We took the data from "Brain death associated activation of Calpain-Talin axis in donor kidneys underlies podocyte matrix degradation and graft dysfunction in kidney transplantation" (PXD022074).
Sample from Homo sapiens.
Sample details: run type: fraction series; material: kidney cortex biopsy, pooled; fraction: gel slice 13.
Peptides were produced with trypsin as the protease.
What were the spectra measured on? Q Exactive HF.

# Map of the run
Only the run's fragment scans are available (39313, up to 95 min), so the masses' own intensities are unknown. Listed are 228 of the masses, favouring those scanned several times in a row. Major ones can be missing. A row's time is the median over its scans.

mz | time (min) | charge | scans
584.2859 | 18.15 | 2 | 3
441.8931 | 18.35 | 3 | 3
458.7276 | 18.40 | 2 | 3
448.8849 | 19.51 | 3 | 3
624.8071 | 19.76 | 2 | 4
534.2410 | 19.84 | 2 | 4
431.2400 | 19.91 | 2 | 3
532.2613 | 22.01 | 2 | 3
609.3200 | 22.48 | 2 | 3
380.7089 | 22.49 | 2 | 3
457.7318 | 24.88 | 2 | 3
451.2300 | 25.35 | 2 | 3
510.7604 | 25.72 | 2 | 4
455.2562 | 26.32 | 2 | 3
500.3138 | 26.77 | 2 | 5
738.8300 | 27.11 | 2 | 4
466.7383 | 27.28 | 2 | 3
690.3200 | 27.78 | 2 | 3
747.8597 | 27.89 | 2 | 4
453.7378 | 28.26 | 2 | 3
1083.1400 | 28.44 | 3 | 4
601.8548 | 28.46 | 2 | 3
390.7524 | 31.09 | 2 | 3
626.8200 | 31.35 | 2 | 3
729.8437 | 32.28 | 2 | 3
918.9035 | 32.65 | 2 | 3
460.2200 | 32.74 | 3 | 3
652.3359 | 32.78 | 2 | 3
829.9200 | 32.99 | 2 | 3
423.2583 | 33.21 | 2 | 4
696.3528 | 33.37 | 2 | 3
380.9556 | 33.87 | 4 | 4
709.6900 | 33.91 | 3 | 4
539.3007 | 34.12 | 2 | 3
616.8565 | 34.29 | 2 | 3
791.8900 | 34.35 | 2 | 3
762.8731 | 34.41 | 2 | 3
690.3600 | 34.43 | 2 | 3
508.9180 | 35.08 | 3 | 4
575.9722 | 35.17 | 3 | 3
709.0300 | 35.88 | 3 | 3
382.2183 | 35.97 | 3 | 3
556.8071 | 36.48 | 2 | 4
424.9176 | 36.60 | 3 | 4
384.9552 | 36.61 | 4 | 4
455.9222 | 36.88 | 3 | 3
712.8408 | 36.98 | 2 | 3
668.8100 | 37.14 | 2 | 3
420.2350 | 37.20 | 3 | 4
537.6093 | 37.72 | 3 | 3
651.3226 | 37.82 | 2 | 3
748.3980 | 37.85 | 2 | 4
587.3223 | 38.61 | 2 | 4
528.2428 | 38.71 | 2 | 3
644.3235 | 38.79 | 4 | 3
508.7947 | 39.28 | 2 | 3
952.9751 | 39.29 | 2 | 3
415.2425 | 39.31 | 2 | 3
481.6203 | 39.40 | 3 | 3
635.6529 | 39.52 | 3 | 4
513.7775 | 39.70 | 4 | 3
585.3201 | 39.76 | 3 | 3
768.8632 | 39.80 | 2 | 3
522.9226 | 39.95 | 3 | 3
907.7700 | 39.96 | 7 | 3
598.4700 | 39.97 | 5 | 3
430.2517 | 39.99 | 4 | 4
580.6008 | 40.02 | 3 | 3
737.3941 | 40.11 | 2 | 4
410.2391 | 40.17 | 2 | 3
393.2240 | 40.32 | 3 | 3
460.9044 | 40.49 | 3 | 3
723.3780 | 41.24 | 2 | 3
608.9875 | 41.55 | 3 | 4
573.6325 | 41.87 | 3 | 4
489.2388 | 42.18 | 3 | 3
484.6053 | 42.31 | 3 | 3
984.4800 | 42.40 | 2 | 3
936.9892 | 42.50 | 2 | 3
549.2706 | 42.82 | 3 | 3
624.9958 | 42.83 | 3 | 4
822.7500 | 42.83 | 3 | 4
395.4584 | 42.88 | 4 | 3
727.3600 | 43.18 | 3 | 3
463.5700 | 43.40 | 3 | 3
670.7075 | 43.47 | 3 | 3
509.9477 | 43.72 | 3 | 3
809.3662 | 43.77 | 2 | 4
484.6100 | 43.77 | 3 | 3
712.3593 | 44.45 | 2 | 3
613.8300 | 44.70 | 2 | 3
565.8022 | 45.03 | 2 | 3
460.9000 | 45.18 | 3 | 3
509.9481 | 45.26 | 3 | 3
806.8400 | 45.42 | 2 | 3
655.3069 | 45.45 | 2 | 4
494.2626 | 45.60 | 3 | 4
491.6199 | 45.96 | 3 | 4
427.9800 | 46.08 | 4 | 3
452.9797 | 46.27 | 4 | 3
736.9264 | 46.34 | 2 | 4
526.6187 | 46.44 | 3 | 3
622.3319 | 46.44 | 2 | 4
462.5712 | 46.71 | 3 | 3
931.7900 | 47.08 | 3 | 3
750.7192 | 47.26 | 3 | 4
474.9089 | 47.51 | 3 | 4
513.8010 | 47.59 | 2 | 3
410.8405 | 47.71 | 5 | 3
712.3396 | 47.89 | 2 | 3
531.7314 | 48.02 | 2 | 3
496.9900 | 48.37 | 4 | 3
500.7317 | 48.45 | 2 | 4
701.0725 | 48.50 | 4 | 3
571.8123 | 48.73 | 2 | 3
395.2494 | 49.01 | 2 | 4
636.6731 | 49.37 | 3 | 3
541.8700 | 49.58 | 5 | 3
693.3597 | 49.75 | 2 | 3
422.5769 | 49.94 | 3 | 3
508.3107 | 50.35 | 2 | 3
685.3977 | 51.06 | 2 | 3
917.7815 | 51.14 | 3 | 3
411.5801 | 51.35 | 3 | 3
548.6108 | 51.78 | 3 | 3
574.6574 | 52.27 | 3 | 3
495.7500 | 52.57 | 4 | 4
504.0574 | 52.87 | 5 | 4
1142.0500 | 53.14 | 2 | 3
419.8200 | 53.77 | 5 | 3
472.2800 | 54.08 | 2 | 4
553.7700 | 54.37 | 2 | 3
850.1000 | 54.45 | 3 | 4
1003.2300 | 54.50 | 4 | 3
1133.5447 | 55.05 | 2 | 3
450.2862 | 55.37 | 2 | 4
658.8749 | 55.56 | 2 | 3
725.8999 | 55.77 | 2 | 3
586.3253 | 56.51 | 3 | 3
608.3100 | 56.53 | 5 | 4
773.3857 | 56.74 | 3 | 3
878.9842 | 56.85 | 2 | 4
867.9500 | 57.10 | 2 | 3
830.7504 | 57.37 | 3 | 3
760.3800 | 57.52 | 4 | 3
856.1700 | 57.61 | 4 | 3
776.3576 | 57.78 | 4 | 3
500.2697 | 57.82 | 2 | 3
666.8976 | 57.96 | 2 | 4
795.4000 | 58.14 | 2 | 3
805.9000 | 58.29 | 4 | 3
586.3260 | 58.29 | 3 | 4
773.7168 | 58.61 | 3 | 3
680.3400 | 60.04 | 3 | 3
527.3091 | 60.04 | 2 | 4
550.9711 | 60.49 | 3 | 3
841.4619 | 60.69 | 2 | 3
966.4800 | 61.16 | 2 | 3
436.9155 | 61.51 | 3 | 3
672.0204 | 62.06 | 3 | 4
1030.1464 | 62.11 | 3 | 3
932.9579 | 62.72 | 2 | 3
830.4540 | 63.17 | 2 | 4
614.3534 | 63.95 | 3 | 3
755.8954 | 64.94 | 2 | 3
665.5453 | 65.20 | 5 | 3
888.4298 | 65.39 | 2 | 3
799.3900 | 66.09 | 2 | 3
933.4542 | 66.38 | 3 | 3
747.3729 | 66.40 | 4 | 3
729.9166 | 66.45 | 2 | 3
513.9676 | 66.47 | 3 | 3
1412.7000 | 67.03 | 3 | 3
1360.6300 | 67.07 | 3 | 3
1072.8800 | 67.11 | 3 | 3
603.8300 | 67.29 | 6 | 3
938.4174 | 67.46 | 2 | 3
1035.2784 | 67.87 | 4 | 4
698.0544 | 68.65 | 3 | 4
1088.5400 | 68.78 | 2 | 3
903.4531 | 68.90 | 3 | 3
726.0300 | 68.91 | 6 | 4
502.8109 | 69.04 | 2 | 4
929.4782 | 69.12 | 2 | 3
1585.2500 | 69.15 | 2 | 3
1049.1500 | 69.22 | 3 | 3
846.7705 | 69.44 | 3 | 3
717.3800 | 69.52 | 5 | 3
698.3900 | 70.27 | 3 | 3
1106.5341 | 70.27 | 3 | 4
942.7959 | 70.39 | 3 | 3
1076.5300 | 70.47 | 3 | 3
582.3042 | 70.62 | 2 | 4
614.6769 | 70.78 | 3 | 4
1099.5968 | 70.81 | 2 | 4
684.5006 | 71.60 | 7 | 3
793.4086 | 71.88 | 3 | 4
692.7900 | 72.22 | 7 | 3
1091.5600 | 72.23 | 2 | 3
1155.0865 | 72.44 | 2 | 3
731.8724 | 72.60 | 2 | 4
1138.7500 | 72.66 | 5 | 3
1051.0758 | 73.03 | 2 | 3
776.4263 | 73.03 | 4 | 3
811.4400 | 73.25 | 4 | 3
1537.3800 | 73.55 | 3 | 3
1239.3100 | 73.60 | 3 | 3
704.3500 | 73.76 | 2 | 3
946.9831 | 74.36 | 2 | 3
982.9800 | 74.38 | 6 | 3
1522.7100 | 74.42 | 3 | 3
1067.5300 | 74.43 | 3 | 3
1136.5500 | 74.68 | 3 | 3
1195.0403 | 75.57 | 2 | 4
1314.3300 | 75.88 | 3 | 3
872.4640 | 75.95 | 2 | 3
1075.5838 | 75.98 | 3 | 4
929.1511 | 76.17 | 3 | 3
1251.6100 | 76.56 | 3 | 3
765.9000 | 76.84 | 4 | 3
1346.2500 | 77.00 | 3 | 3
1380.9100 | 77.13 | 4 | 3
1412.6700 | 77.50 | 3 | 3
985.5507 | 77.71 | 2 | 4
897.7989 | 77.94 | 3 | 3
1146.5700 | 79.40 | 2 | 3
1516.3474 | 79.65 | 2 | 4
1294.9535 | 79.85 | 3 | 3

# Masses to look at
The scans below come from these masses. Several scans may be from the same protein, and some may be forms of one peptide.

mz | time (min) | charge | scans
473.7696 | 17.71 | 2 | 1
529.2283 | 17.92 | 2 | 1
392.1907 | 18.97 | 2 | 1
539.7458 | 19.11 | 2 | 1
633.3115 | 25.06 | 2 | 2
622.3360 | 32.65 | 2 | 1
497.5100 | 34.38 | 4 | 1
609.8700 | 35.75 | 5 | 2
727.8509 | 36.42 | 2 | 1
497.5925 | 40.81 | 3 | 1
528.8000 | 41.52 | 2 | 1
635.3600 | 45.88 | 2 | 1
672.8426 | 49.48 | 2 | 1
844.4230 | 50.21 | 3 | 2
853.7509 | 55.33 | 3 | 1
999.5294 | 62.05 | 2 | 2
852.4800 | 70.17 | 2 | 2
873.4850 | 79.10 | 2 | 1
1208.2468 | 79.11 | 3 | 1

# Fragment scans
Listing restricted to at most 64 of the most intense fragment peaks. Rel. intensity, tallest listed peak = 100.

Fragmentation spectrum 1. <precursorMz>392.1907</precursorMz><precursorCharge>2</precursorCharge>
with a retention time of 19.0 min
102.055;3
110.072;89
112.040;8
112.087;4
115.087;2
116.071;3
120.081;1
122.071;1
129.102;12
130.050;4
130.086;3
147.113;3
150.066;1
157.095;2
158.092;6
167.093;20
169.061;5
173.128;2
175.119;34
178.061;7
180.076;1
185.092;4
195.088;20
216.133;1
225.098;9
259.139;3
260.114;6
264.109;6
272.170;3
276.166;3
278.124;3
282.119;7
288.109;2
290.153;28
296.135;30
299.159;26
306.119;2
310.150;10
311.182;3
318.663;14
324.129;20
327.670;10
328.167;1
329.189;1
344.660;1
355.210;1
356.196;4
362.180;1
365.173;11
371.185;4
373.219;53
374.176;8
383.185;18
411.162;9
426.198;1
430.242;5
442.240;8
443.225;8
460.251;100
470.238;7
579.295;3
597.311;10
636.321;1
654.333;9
Possible sequences:
1. [+42.0106]-SGHSPTR	99%
Interpreted peaks:
102.055;3 (a1)
110.072;89 (imm H)
112.040;8 (?)
112.087;4 (imm R-NH3)
115.087;2 (?)
116.071;3 (?)
120.081;1 (?)
122.071;1 (?)
129.102;12 (?)
130.050;4 (b1)
130.086;3 (?)
147.113;3 (?)
150.066;1 (?)
157.095;2 (SP-CO internal)
158.092;6 (y1-NH3)
167.093;20 (GH-CO internal)
169.061;5 (b2-H2O)
173.128;2 (?)
175.119;34 (y1)
178.061;7 (?)
180.076;1 (?)
185.092;4 (SP internal)
195.088;20 (GH internal)
216.133;1 (?)
225.098;9 (HS internal)
259.139;3 (y2-NH3)
260.114;6 (?)
264.109;6 (GHS-H2O internal)
272.170;3 (?)
276.166;3 (y2)
278.124;3 (?)
282.119;7 (GHS internal)
288.109;2 (?)
290.153;28 (y5-H2O²⁺)
296.135;30 (a3)
299.159;26 (y5²⁺)
306.119;2 (b3-H2O)
310.150;10 (?)
311.182;3 (?)
318.663;14 (y6-H2O²⁺)
324.129;20 (b3)
327.670;10 (y6²⁺)
328.167;1 (?)
329.189;1 (?)
344.660;1 (?)
355.210;1 (y3-H2O)
356.196;4 (y3-NH3)
362.180;1 (?)
365.173;11 (?)
371.185;4 (?)
373.219;53 (y3)
374.176;8 (?)
383.185;18 (prec-H2O²⁺)
411.162;9 (b4)
426.198;1 (?)
430.242;5 (?)
442.240;8 (y4-H2O)
443.225;8 (y4-NH3)
460.251;100 (y4)
470.238;7 (?)
579.295;3 (y5-H2O)
597.311;10 (y5)
636.321;1 (y6-H2O)
654.333;9 (y6)

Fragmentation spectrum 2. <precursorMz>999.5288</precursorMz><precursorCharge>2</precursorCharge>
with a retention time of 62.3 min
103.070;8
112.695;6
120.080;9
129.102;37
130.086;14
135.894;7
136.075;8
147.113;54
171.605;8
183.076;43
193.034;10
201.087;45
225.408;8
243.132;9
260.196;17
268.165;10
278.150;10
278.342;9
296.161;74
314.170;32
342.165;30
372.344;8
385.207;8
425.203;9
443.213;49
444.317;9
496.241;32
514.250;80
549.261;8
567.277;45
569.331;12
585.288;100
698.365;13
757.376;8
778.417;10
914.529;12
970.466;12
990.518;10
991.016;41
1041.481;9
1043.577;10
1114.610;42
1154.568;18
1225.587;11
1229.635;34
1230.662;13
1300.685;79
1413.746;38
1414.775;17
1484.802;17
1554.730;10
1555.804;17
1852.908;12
Possible sequences:
1. [+42.0106]-ASLEAAIADAEQRGELAIK	90%
Interpreted peaks:
103.070;8 (?)
112.695;6 (?)
120.080;9 (?)
129.102;37 (y1-H2O)
130.086;14 (y1-NH3)
135.894;7 (?)
136.075;8 (?)
147.113;54 (y1)
171.605;8 (?)
183.076;43 (b2-H2O)
193.034;10 (?)
201.087;45 (b2)
225.408;8 (?)
243.132;9 (LE internal)
260.196;17 (y2)
268.165;10 (?)
278.150;10 (?)
278.342;9 (?)
296.161;74 (b3-H2O)
314.170;32 (b3)
342.165;30 (?)
372.344;8 (?)
385.207;8 (LEAA internal)
425.203;9 (b4-H2O)
443.213;49 (b4)
444.317;9 (y4)
496.241;32 (b5-H2O)
514.250;80 (b5)
549.261;8 (?)
567.277;45 (b6-H2O)
569.331;12 (?)
585.288;100 (b6)
698.365;13 (b7)
757.376;8 (?)
778.417;10 (y15²⁺)
914.529;12 (y8)
970.466;12 (?)
990.518;10 (prec-H2O²⁺)
991.016;41 (prec-NH3²⁺)
1041.481;9 (?)
1043.577;10 (y9)
1114.610;42 (y10)
1154.568;18 (?)
1225.587;11 (?)
1229.635;34 (y11)
1230.662;13 (?)
1300.685;79 (y12)
1413.746;38 (y13)
1414.775;17 (?)
1484.802;17 (y14)
1554.730;10 (b15)
1555.804;17 (?)
1852.908;12 (?)

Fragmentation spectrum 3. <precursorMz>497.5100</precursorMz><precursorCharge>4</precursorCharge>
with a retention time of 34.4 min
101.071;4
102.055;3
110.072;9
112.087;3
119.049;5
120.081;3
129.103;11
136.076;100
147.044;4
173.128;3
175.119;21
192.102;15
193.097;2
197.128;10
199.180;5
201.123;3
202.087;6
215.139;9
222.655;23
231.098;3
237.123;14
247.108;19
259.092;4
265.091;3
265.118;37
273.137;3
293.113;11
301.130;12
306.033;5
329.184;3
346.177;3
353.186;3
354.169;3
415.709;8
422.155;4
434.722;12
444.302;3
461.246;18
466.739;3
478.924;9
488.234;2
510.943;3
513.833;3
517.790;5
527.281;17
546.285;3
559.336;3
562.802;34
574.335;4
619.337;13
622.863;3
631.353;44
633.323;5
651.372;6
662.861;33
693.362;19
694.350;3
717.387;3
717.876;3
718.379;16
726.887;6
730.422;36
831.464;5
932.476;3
Possible sequences:
1. YEELQSLAGKHGDDLRR	90%
Interpreted peaks:
101.071;4 (imm Q)
102.055;3 (imm E)
110.072;9 (imm H)
112.087;3 (imm R-NH3)
119.049;5 (?)
120.081;3 (?)
129.103;11 (?)
136.076;100 (imm Y)
147.044;4 (?)
173.128;3 (SL-CO internal)
175.119;21 (y1)
192.102;15 (?)
193.097;2 (?)
197.128;10 (?)
199.180;5 (?)
201.123;3 (SL internal)
202.087;6 (?)
215.139;9 (?)
222.655;23 (y3²⁺)
231.098;3 (EE-CO internal)
237.123;14 (?)
247.108;19 (?)
259.092;4 (EE internal)
265.091;3 (?)
265.118;37 (a2)
273.137;3 (?)
293.113;11 (b2)
301.130;12 (?)
306.033;5 (?)
329.184;3 (LQS internal)
346.177;3 (?)
353.186;3 (?)
354.169;3 (?)
415.709;8 (?)
422.155;4 (b3)
434.722;12 (y7²⁺)
444.302;3 (y3)
461.246;18 (?)
466.739;3 (?)
478.924;9 (?)
488.234;2 (?)
510.943;3 (?)
513.833;3 (?)
517.790;5 (?)
527.281;17 (y9²⁺)
546.285;3 (?)
559.336;3 (y4)
562.802;34 (y10²⁺)
574.335;4 (?)
619.337;13 (y11²⁺)
622.863;3 (?)
631.353;44 (?)
633.323;5 (?)
651.372;6 (?)
662.861;33 (y12²⁺)
693.362;19 (?)
694.350;3 (?)
717.387;3 (?)
717.876;3 (y13-H2O²⁺)
718.379;16 (y13-NH3²⁺)
726.887;6 (y13²⁺)
730.422;36 (?)
831.464;5 (?)
932.476;3 (?)

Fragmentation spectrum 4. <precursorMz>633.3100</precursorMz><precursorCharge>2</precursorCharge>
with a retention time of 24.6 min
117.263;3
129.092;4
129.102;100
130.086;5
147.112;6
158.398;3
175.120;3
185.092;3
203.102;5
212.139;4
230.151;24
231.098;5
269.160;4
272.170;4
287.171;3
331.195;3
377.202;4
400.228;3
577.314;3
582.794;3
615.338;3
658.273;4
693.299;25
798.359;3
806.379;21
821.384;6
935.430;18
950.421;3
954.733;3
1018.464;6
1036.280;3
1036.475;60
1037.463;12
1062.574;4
Possible sequences:
1. TKTEISEM[+57.0215]NR	50%
2. TKTEISE[+57.0215]MNR	20%
3. something unlisted	30%
Interpreted peaks (top candidate):
117.263;3 (?)
129.092;4 (?)
129.102;100 (?)
130.086;5 (?)
147.112;6 (?)
158.398;3 (?)
175.120;3 (y1)
185.092;3 (?)
203.102;5 (TE-CO internal)
212.139;4 (b2-H2O)
230.151;24 (b2)
231.098;5 (TE internal)
269.160;4 (?)
272.170;4 (?)
287.171;3 (b5²⁺)
331.195;3 (b3)
377.202;4 (?)
400.228;3 (?)
577.314;3 (?)
582.794;3 (y9²⁺)
615.338;3 (?)
658.273;4 (?)
693.299;25 (y5)
798.359;3 (?)
806.379;21 (y6)
821.384;6 (?)
935.430;18 (y7)
950.421;3 (?)
954.733;3 (?)
1018.464;6 (y8-H2O)
1036.280;3 (?)
1036.475;60 (y8)
1037.463;12 (?)
1062.574;4 (?)

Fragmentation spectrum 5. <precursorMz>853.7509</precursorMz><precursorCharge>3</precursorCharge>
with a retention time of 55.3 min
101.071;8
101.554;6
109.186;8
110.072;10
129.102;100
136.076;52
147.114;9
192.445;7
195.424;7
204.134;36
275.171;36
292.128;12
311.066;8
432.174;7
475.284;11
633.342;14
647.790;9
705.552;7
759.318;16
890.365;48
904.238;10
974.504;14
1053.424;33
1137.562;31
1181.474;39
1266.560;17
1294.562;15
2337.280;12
Possible sequences:
1. SRAEAES[+27.9949]MYQIKYEELQSLAGK	25%
2. S[+27.9949]RAEAESMYQIKYEELQSLAGK	25%
3. [+27.9949]-SRAEAESMYQIKYEELQSLAGK	25%
4. something unlisted	25%
Interpreted peaks (top candidate):
101.071;8 (imm Q)
101.554;6 (?)
109.186;8 (?)
110.072;10 (?)
129.102;100 (y1-H2O)
136.076;52 (imm Y)
147.114;9 (y1)
192.445;7 (?)
195.424;7 (?)
204.134;36 (y2)
275.171;36 (y3)
292.128;12 (YQ internal)
311.066;8 (?)
432.174;7 (?)
475.284;11 (y5)
633.342;14 (y11²⁺)
647.790;9 (b11²⁺)
705.552;7 (?)
759.318;16 (b7)
890.365;48 (b8)
904.238;10 (?)
974.504;14 (y9)
1053.424;33 (b9)
1137.562;31 (y10)
1181.474;39 (b10)
1266.560;17 (?)
1294.562;15 (b11)
2337.280;12 (?)

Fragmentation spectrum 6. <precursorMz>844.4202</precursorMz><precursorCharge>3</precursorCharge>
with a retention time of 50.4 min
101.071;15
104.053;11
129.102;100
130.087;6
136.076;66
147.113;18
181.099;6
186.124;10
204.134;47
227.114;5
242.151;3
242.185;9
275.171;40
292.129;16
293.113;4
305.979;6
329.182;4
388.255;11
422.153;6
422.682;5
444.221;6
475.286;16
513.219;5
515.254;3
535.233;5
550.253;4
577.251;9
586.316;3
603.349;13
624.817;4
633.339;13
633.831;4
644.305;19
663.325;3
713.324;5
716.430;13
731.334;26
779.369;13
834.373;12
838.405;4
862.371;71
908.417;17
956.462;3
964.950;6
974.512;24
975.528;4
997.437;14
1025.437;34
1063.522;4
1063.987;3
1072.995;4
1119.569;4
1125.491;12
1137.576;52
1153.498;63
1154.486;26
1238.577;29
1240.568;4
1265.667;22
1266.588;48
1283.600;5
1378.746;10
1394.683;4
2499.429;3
Possible sequences:
1. SRAEAESMYQIKYEELQSLAGK	99%
Interpreted peaks:
101.071;15 (imm Q)
104.053;11 (imm M)
129.102;100 (y1-H2O)
130.087;6 (y1-NH3)
136.076;66 (imm Y)
147.113;18 (y1)
181.099;6 (?)
186.124;10 (y2-H2O)
204.134;47 (y2)
227.114;5 (b2-NH3)
242.151;3 (QI internal)
242.185;9 (IK internal)
275.171;40 (y3)
292.129;16 (YQ internal)
293.113;4 (YE internal)
305.979;6 (?)
329.182;4 (LQS internal)
388.255;11 (y4)
422.153;6 (YEE internal)
422.682;5 (b8-H2O²⁺)
444.221;6 (b4)
475.286;16 (y5)
513.219;5 (b9²⁺)
515.254;3 (b5)
535.233;5 (?)
550.253;4 (KYEE internal)
577.251;9 (b10²⁺)
586.316;3 (y6-NH3)
603.349;13 (y6)
624.817;4 (y11-NH3²⁺)
633.339;13 (y11²⁺)
633.831;4 (?)
644.305;19 (b6)
663.325;3 (?)
713.324;5 (b7-H2O)
716.430;13 (y7)
731.334;26 (b7)
779.369;13 (b13²⁺)
834.373;12 (a8)
838.405;4 (prec-H2O³⁺)
862.371;71 (b8)
908.417;17 (b15²⁺)
956.462;3 (?)
964.950;6 (b16²⁺)
974.512;24 (y9)
975.528;4 (?)
997.437;14 (a9)
1025.437;34 (b9)
1063.522;4 (?)
1063.987;3 (b18-NH3²⁺)
1072.995;4 (?)
1119.569;4 (y10-H2O)
1125.491;12 (a10)
1137.576;52 (y10)
1153.498;63 (b10)
1154.486;26 (?)
1238.577;29 (a11)
1240.568;4 (?)
1265.667;22 (y11)
1266.588;48 (b11)
1283.600;5 (?)
1378.746;10 (y12)
1394.683;4 (b12)
2499.429;3 (?)

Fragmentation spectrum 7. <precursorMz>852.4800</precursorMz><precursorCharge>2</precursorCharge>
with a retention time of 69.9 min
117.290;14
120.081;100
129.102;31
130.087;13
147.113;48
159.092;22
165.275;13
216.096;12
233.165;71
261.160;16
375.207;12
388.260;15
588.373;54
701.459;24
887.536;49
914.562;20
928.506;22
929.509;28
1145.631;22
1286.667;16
Possible sequences:
1. IFNTNNLWISLAAVK	99%
Interpreted peaks:
117.290;14 (?)
120.081;100 (imm F)
129.102;31 (y1-H2O)
130.087;13 (y1-NH3)
147.113;48 (y1)
159.092;22 (imm W)
165.275;13 (?)
216.096;12 (?)
233.165;71 (a2)
261.160;16 (b2)
375.207;12 (b3)
388.260;15 (y4)
588.373;54 (y6)
701.459;24 (y7)
887.536;49 (y8)
914.562;20 (?)
928.506;22 (?)
929.509;28 (?)
1145.631;22 (?)
1286.667;16 (?)

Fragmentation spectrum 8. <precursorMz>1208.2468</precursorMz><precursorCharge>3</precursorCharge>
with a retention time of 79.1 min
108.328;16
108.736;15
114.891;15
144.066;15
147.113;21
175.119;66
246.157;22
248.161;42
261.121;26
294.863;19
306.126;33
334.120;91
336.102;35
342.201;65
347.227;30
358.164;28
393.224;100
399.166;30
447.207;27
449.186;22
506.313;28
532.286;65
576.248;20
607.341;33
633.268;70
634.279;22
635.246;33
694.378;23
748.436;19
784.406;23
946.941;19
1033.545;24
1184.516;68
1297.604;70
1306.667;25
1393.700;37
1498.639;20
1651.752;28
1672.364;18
Possible sequences:
1. IIDLEEAEDEIEDIQQEITVLSQC[+57.0215]DSPYVTK	90%
Interpreted peaks:
108.328;16 (?)
108.736;15 (?)
114.891;15 (?)
144.066;15 (?)
147.113;21 (y1)
175.119;66 (?)
246.157;22 (?)
248.161;42 (y2)
261.121;26 (?)
294.863;19 (?)
306.126;33 (?)
334.120;91 (?)
336.102;35 (?)
342.201;65 (b3)
347.227;30 (y3)
358.164;28 (?)
393.224;100 (?)
399.166;30 (?)
447.207;27 (?)
449.186;22 (?)
506.313;28 (?)
532.286;65 (?)
576.248;20 (?)
607.341;33 (y5)
633.268;70 (?)
634.279;22 (?)
635.246;33 (?)
694.378;23 (y6)
748.436;19 (?)
784.406;23 (b7)
946.941;19 (?)
1033.545;24 (?)
1184.516;68 (y10)
1297.604;70 (y11)
1306.667;25 (?)
1393.700;37 (?)
1498.639;20 (?)
1651.752;28 (?)
1672.364;18 (?)

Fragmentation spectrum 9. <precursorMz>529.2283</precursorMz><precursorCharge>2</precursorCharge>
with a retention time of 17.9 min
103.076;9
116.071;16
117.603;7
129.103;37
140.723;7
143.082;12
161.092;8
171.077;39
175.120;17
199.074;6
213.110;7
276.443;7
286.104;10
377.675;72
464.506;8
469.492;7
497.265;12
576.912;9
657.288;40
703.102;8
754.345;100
Possible sequences:
1. STDPC[+57.0215]QGHR	99%
Interpreted peaks:
103.076;9 (?)
116.071;16 (?)
117.603;7 (?)
129.103;37 (?)
140.723;7 (?)
143.082;12 (?)
161.092;8 (a2)
171.077;39 (b2-H2O)
175.120;17 (y1)
199.074;6 (?)
213.110;7 (?)
276.443;7 (?)
286.104;10 (b3-H2O)
377.675;72 (y6²⁺)
464.506;8 (?)
469.492;7 (?)
497.265;12 (y4)
576.912;9 (?)
657.288;40 (y5)
703.102;8 (?)
754.345;100 (y6)

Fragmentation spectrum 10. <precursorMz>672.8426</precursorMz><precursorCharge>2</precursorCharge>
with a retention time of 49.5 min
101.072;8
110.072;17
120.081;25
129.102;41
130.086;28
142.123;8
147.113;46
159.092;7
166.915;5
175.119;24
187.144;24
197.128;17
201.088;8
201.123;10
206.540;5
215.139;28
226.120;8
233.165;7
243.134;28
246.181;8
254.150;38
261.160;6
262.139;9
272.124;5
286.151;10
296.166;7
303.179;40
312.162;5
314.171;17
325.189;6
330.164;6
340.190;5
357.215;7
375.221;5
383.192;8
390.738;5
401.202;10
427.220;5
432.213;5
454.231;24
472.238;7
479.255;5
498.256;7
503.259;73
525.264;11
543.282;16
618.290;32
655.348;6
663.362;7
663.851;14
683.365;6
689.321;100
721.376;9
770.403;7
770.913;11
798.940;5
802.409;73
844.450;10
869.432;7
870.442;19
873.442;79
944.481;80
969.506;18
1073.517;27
Possible sequences:
1. ASLEAAIADAEQR	99%
Interpreted peaks:
101.072;8 (imm Q)
110.072;17 (?)
120.081;25 (?)
129.102;41 (?)
130.086;28 (?)
142.123;8 (?)
147.113;46 (?)
159.092;7 (?)
166.915;5 (?)
175.119;24 (y1)
187.144;24 (?)
197.128;17 (?)
201.088;8 (EA internal)
201.123;10 (SL internal)
206.540;5 (?)
215.139;28 (LE-CO internal)
226.120;8 (?)
233.165;7 (?)
243.134;28 (LE internal)
246.181;8 (?)
254.150;38 (b3-H2O)
261.160;6 (?)
262.139;9 (?)
272.124;5 (EAA internal)
286.151;10 (y2-NH3)
296.166;7 (?)
303.179;40 (y2)
312.162;5 (?)
314.171;17 (LEA internal)
325.189;6 (?)
330.164;6 (SLE internal)
340.190;5 (?)
357.215;7 (?)
375.221;5 (?)
383.192;8 (b4-H2O)
390.738;5 (?)
401.202;10 (b4)
427.220;5 (?)
432.213;5 (y3)
454.231;24 (b5-H2O)
472.238;7 (b5)
479.255;5 (?)
498.256;7 (?)
503.259;73 (y4)
525.264;11 (b6-H2O)
543.282;16 (b6)
618.290;32 (y5)
655.348;6 (?)
663.362;7 (?)
663.851;14 (?)
683.365;6 (?)
689.321;100 (y6)
721.376;9 (?)
770.403;7 (?)
770.913;11 (?)
798.940;5 (?)
802.409;73 (y7)
844.450;10 (?)
869.432;7 (?)
870.442;19 (?)
873.442;79 (y8)
944.481;80 (y9)
969.506;18 (?)
1073.517;27 (y10)

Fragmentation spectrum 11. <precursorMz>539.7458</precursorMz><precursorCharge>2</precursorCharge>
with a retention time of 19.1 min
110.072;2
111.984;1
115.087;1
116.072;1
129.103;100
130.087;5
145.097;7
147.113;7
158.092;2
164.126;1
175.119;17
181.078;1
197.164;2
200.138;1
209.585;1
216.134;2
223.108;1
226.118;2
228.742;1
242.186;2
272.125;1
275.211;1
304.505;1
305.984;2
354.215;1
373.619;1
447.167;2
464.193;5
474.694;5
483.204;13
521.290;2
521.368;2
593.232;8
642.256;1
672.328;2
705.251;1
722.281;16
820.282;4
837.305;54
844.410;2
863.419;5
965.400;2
Possible sequences:
1. LKDEEC[+57.0215]ER	99%
Interpreted peaks:
110.072;2 (?)
111.984;1 (?)
115.087;1 (?)
116.072;1 (?)
129.103;100 (?)
130.087;5 (?)
145.097;7 (?)
147.113;7 (?)
158.092;2 (y1-NH3)
164.126;1 (?)
175.119;17 (y1)
181.078;1 (?)
197.164;2 (?)
200.138;1 (?)
209.585;1 (?)
216.134;2 (?)
223.108;1 (?)
226.118;2 (?)
228.742;1 (?)
242.186;2 (b2)
272.125;1 (?)
275.211;1 (?)
304.505;1 (?)
305.984;2 (?)
354.215;1 (?)
373.619;1 (?)
447.167;2 (y3-NH3)
464.193;5 (y3)
474.694;5 (y7-NH3²⁺)
483.204;13 (y7²⁺)
521.290;2 (?)
521.368;2 (?)
593.232;8 (y4)
642.256;1 (?)
672.328;2 (?)
705.251;1 (y5-NH3)
722.281;16 (y5)
820.282;4 (y6-NH3)
837.305;54 (y6)
844.410;2 (?)
863.419;5 (?)
965.400;2 (y7)

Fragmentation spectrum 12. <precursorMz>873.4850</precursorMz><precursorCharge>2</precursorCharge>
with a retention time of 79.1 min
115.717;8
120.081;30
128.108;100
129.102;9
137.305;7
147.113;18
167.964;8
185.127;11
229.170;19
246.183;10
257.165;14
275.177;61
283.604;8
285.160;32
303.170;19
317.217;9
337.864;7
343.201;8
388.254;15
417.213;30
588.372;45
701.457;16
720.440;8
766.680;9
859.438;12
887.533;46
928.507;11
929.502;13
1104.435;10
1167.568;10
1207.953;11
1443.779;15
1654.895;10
Against scan 7, the neutral mass is about 42.01 Da heavier. The peaks in common include scan 7's y1, y4, y6, y7 and y8. Shifted by that mass: that scan's b2 to 303.170, b3 to 417.213.
Possible sequences:
1. [+42.0106]-IFNTNNLWISLAAVK	85%
2. something unlisted	15%
Interpreted peaks:
115.717;8 (?)
120.081;30 (imm F)
128.108;100 (a1)
129.102;9 (y1-H2O)
137.305;7 (?)
147.113;18 (y1)
167.964;8 (?)
185.127;11 (LA internal)
229.170;19 (?)
246.183;10 (y2)
257.165;14 (?)
275.177;61 (a2)
283.604;8 (?)
285.160;32 (b2-H2O)
303.170;19 (b2)
317.217;9 (y3)
337.864;7 (?)
343.201;8 (?)
388.254;15 (y4)
417.213;30 (b3)
588.372;45 (y6)
701.457;16 (y7)
720.440;8 (?)
766.680;9 (?)
859.438;12 (b7)
887.533;46 (y8)
928.507;11 (?)
929.502;13 (?)
1104.435;10 (?)
1167.568;10 (?)
1207.953;11 (?)
1443.779;15 (y13)
1654.895;10 (?)

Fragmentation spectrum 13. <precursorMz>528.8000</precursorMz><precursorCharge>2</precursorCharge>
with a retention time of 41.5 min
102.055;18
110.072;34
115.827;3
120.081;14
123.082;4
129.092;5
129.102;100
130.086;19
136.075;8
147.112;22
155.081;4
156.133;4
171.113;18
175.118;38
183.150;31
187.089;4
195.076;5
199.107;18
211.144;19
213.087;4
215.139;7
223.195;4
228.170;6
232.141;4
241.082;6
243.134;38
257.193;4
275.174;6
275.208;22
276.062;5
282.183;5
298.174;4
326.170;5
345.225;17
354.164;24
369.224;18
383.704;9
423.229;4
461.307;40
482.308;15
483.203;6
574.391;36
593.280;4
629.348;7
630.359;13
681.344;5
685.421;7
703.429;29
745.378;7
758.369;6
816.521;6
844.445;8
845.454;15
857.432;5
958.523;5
Possible sequences:
1. [-17.0265]-QELELSVKK	99%
Interpreted peaks:
102.055;18 (imm E)
110.072;34 (?)
115.827;3 (?)
120.081;14 (?)
123.082;4 (?)
129.092;5 (?)
129.102;100 (y1-H2O)
130.086;19 (y1-NH3)
136.075;8 (?)
147.112;22 (y1)
155.081;4 (?)
156.133;4 (?)
171.113;18 (?)
175.118;38 (?)
183.150;31 (?)
187.089;4 (?)
195.076;5 (?)
199.107;18 (?)
211.144;19 (?)
213.087;4 (a2)
215.139;7 (?)
223.195;4 (?)
228.170;6 (?)
232.141;4 (?)
241.082;6 (b2)
243.134;38 (?)
257.193;4 (?)
275.174;6 (?)
275.208;22 (y2)
276.062;5 (?)
282.183;5 (?)
298.174;4 (?)
326.170;5 (a3)
345.225;17 (?)
354.164;24 (b3)
369.224;18 (?)
383.704;9 (?)
423.229;4 (?)
461.307;40 (y4)
482.308;15 (?)
483.203;6 (b4)
574.391;36 (y5)
593.280;4 (?)
629.348;7 (?)
630.359;13 (?)
681.344;5 (?)
685.421;7 (y6-H2O)
703.429;29 (y6)
745.378;7 (?)
758.369;6 (?)
816.521;6 (y7)
844.445;8 (?)
845.454;15 (?)
857.432;5 (?)
958.523;5 (?)

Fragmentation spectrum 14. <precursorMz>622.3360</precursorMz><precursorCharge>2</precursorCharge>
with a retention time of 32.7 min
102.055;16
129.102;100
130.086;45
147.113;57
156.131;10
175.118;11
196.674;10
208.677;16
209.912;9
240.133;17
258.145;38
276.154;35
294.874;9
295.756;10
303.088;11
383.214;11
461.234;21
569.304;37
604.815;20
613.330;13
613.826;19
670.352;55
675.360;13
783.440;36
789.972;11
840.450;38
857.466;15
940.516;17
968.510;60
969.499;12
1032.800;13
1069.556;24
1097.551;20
Possible sequences:
1. [+42.0106]-RQLETLGQEK	85%
2. something unlisted	15%
Interpreted peaks:
102.055;16 (imm E)
129.102;100 (y1-H2O)
130.086;45 (y1-NH3)
147.113;57 (y1)
156.131;10 (?)
175.118;11 (?)
196.674;10 (?)
208.677;16 (?)
209.912;9 (?)
240.133;17 (?)
258.145;38 (y2-H2O)
276.154;35 (y2)
294.874;9 (?)
295.756;10 (?)
303.088;11 (?)
383.214;11 (b6-H2O²⁺)
461.234;21 (y4)
569.304;37 (b4)
604.815;20 (?)
613.330;13 (prec-H2O²⁺)
613.826;19 (prec-NH3²⁺)
670.352;55 (b5)
675.360;13 (y6)
783.440;36 (b6)
789.972;11 (?)
840.450;38 (b7)
857.466;15 (?)
940.516;17 (a8)
968.510;60 (b8)
969.499;12 (?)
1032.800;13 (?)
1069.556;24 (a9)
1097.551;20 (b9)

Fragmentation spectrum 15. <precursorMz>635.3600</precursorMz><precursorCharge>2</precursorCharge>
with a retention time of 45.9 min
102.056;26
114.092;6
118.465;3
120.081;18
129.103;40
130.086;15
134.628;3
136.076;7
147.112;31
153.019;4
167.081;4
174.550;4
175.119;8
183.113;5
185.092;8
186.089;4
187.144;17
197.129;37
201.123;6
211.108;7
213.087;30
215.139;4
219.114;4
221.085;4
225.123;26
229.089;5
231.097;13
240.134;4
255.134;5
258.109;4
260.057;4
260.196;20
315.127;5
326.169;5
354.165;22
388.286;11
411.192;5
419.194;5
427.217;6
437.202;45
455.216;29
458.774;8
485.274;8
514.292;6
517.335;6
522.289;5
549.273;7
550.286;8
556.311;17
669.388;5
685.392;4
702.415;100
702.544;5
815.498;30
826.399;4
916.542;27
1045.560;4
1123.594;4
Possible sequences:
1. [-17.0265]-QLETLGQEKLK	90%
Interpreted peaks:
102.056;26 (imm E)
114.092;6 (?)
118.465;3 (?)
120.081;18 (?)
129.103;40 (y1-H2O)
130.086;15 (y1-NH3)
134.628;3 (?)
136.076;7 (?)
147.112;31 (y1)
153.019;4 (?)
167.081;4 (?)
174.550;4 (?)
175.119;8 (?)
183.113;5 (?)
185.092;8 (?)
186.089;4 (GQ internal)
187.144;17 (TL-CO internal)
197.129;37 (a2)
201.123;6 (?)
211.108;7 (?)
213.087;30 (ET-H2O internal)
215.139;4 (TL internal)
219.114;4 (?)
221.085;4 (?)
225.123;26 (b2)
229.089;5 (?)
231.097;13 (ET internal)
240.134;4 (?)
255.134;5 (?)
258.109;4 (QE internal)
260.057;4 (?)
260.196;20 (y2)
315.127;5 (GQE internal)
326.169;5 (a3)
354.165;22 (b3)
388.286;11 (y3)
411.192;5 (?)
419.194;5 (?)
427.217;6 (a4)
437.202;45 (b4-H2O)
455.216;29 (b4)
458.774;8 (y8²⁺)
485.274;8 (?)
514.292;6 (y9-H2O²⁺)
517.335;6 (y4)
522.289;5 (?)
549.273;7 (?)
550.286;8 (b5-H2O)
556.311;17 (?)
669.388;5 (?)
685.392;4 (y6-NH3)
702.415;100 (y6)
702.544;5 (?)
815.498;30 (y7)
826.399;4 (?)
916.542;27 (y8)
1045.560;4 (?)
1123.594;4 (b10)

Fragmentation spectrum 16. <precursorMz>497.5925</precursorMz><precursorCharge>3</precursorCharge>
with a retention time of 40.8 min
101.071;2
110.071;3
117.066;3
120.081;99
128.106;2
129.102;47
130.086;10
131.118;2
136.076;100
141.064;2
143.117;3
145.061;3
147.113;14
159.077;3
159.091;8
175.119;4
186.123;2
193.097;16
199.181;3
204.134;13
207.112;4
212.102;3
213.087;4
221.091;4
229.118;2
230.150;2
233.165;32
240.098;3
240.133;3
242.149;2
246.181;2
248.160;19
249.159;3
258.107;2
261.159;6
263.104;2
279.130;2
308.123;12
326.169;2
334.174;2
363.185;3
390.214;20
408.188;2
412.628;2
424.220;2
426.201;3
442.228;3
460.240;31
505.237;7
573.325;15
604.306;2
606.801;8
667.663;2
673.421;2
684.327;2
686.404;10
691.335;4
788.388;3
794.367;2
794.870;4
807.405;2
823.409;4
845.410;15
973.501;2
Possible sequences:
1. FLQEKGPSVDWGK	99%
Interpreted peaks:
101.071;2 (imm Q)
110.071;3 (?)
117.066;3 (?)
120.081;99 (imm F)
128.106;2 (?)
129.102;47 (y1-H2O)
130.086;10 (y1-NH3)
131.118;2 (?)
136.076;100 (?)
141.064;2 (?)
143.117;3 (?)
145.061;3 (?)
147.113;14 (y1)
159.077;3 (?)
159.091;8 (imm W)
175.119;4 (?)
186.123;2 (y2-H2O)
193.097;16 (?)
199.181;3 (?)
204.134;13 (y2)
207.112;4 (?)
212.102;3 (?)
213.087;4 (?)
221.091;4 (?)
229.118;2 (?)
230.150;2 (?)
233.165;32 (a2)
240.098;3 (QE-H2O internal)
240.133;3 (?)
242.149;2 (LQ internal)
246.181;2 (?)
248.160;19 (?)
249.159;3 (?)
258.107;2 (QE internal)
261.159;6 (b2)
263.104;2 (?)
279.130;2 (?)
308.123;12 (?)
326.169;2 (?)
334.174;2 (?)
363.185;3 (?)
390.214;20 (y3)
408.188;2 (?)
412.628;2 (?)
424.220;2 (?)
426.201;3 (?)
442.228;3 (?)
460.240;31 (?)
505.237;7 (y4)
573.325;15 (?)
604.306;2 (y5)
606.801;8 (y11-H2O²⁺)
667.663;2 (?)
673.421;2 (?)
684.327;2 (?)
686.404;10 (?)
691.335;4 (y6)
788.388;3 (y7)
794.367;2 (?)
794.870;4 (?)
807.405;2 (?)
823.409;4 (?)
845.410;15 (y8)
973.501;2 (y9)

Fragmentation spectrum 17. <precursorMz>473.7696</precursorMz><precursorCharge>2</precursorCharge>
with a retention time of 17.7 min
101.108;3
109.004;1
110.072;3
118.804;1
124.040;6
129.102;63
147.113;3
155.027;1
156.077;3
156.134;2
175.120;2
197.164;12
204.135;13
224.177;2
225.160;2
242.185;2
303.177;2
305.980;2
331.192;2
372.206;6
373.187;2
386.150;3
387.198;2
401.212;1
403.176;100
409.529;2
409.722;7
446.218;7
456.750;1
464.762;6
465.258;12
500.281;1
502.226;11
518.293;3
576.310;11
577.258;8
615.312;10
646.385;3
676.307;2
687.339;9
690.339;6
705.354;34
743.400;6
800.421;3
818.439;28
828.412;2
Possible sequences:
1. KIETRDGK	99%
Interpreted peaks:
101.108;3 (a1)
109.004;1 (?)
110.072;3 (?)
118.804;1 (?)
124.040;6 (?)
129.102;63 (y1-H2O)
147.113;3 (y1)
155.027;1 (?)
156.077;3 (?)
156.134;2 (?)
175.120;2 (?)
197.164;12 (?)
204.135;13 (y2)
224.177;2 (b2-H2O)
225.160;2 (b2-NH3)
242.185;2 (b2)
303.177;2 (?)
305.980;2 (?)
331.192;2 (?)
372.206;6 (b6²⁺)
373.187;2 (?)
386.150;3 (?)
387.198;2 (ETR internal)
401.212;1 (y7-NH3²⁺)
403.176;100 (?)
409.529;2 (?)
409.722;7 (y7²⁺)
446.218;7 (?)
456.750;1 (?)
464.762;6 (prec-H2O²⁺)
465.258;12 (prec-NH3²⁺)
500.281;1 (IETR internal)
502.226;11 (ETRD internal)
518.293;3 (?)
576.310;11 (y5)
577.258;8 (?)
615.312;10 (?)
646.385;3 (?)
676.307;2 (?)
687.339;9 (y6-H2O)
690.339;6 (?)
705.354;34 (y6)
743.400;6 (b6)
800.421;3 (b7)
818.439;28 (y7)
828.412;2 (?)

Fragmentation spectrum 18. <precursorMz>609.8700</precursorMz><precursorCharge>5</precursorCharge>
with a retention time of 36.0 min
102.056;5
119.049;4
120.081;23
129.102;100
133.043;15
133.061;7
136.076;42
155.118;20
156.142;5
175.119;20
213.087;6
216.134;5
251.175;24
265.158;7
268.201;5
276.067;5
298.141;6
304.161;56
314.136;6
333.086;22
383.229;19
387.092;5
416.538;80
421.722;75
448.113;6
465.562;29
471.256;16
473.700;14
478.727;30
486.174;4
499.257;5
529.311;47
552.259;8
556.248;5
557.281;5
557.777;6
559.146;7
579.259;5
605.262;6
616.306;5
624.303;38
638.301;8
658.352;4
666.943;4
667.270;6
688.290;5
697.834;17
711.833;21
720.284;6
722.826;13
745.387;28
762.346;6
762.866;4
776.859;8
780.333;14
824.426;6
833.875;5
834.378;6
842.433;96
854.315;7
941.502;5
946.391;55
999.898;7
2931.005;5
Possible sequences: unknown

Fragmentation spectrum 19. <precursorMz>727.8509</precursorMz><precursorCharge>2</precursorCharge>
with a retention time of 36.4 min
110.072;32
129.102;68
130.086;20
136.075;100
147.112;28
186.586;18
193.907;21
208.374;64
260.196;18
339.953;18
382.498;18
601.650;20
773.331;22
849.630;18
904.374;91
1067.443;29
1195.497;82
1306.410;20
Possible sequences:
1. [+42.0106]-SRAEAESMYQIK	30%
2. something unlisted	70%
Interpreted peaks:
110.072;32 (?)
129.102;68 (y1-H2O)
130.086;20 (y1-NH3)
136.075;100 (imm Y)
147.112;28 (y1)
186.586;18 (?)
193.907;21 (?)
208.374;64 (?)
260.196;18 (y2)
339.953;18 (?)
382.498;18 (?)
601.650;20 (?)
773.331;22 (b7)
849.630;18 (?)
904.374;91 (b8)
1067.443;29 (b9)
1195.497;82 (b10)
1306.410;20 (?)

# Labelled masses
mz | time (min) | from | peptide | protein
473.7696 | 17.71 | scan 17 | KIETRDGK | KRT8 (or a close relative)
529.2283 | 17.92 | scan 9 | STDPC[+57.0215]QGHR | RAB3IL1
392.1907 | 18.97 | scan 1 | [+42.0106]-SGHSPTR | DNPEP
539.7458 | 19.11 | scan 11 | LKDEEC[+57.0215]ER | RAB3IL1 (or a close relative)
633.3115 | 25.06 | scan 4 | TKTEISEM[+57.0215]NR (uncertain) | KRT8 (or a close relative), if the peptide is right
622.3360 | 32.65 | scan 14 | [+42.0106]-RQLETLGQEK | KRT8 (or a close relative)
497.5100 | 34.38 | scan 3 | YEELQSLAGKHGDDLRR | KRT8 (or a close relative)
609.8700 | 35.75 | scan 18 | no label | -
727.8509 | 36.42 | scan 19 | [+42.0106]-SRAEAESMYQIK (only a guess) | KRT8 (or a close relative), if the peptide is right
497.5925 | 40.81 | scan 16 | FLQEKGPSVDWGK | UGP2
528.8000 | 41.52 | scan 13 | [-17.0265]-QELELSVKK | UGP2
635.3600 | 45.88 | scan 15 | [-17.0265]-QLETLGQEKLK | KRT8 (or a close relative)
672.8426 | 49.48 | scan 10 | ASLEAAIADAEQR | KRT8 (or a close relative)
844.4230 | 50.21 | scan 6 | SRAEAESMYQIKYEELQSLAGK | KRT8 (or a close relative)
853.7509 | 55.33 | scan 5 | SRAEAES[+27.9949]MYQIKYEELQSLAGK (only a guess) | KRT8 (or a close relative), if the peptide is right
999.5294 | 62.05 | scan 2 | [+42.0106]-ASLEAAIADAEQRGELAIK | KRT8 (or a close relative)
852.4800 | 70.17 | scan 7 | IFNTNNLWISLAAVK | UGP2
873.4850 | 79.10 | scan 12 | [+42.0106]-IFNTNNLWISLAAVK | UGP2
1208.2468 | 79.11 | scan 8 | IIDLEEAEDEIEDIQQEITVLSQC[+57.0215]DSPYVTK | STK24

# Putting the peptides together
- Scans 2, 3, 6, 10, 14, 15 and 17: 7 peptides of Keratin, type II cytoskeletal 8 (KRT8, P05787). These scans cover residues 149-160, 274-302, 329-347 and 465-472 of its 483 residues. Scans 4, 5 and 19 may belong here too.
- Scans 7, 12, 13 and 16: 3 peptides of UTP--glucose-1-phosphate uridylyltransferase (UGP2, Q16851). These scans cover residues 26-34, 65-77 and 326-340 of its 508 residues.
- Scans 9 and 11: 2 peptides of Guanine nucleotide exchange factor for Rab-3A (RAB3IL1, Q8TBN0). These scans cover residues 25-33 and 92-99 of its 382 residues. 1 of the peptides could also come from a close relative.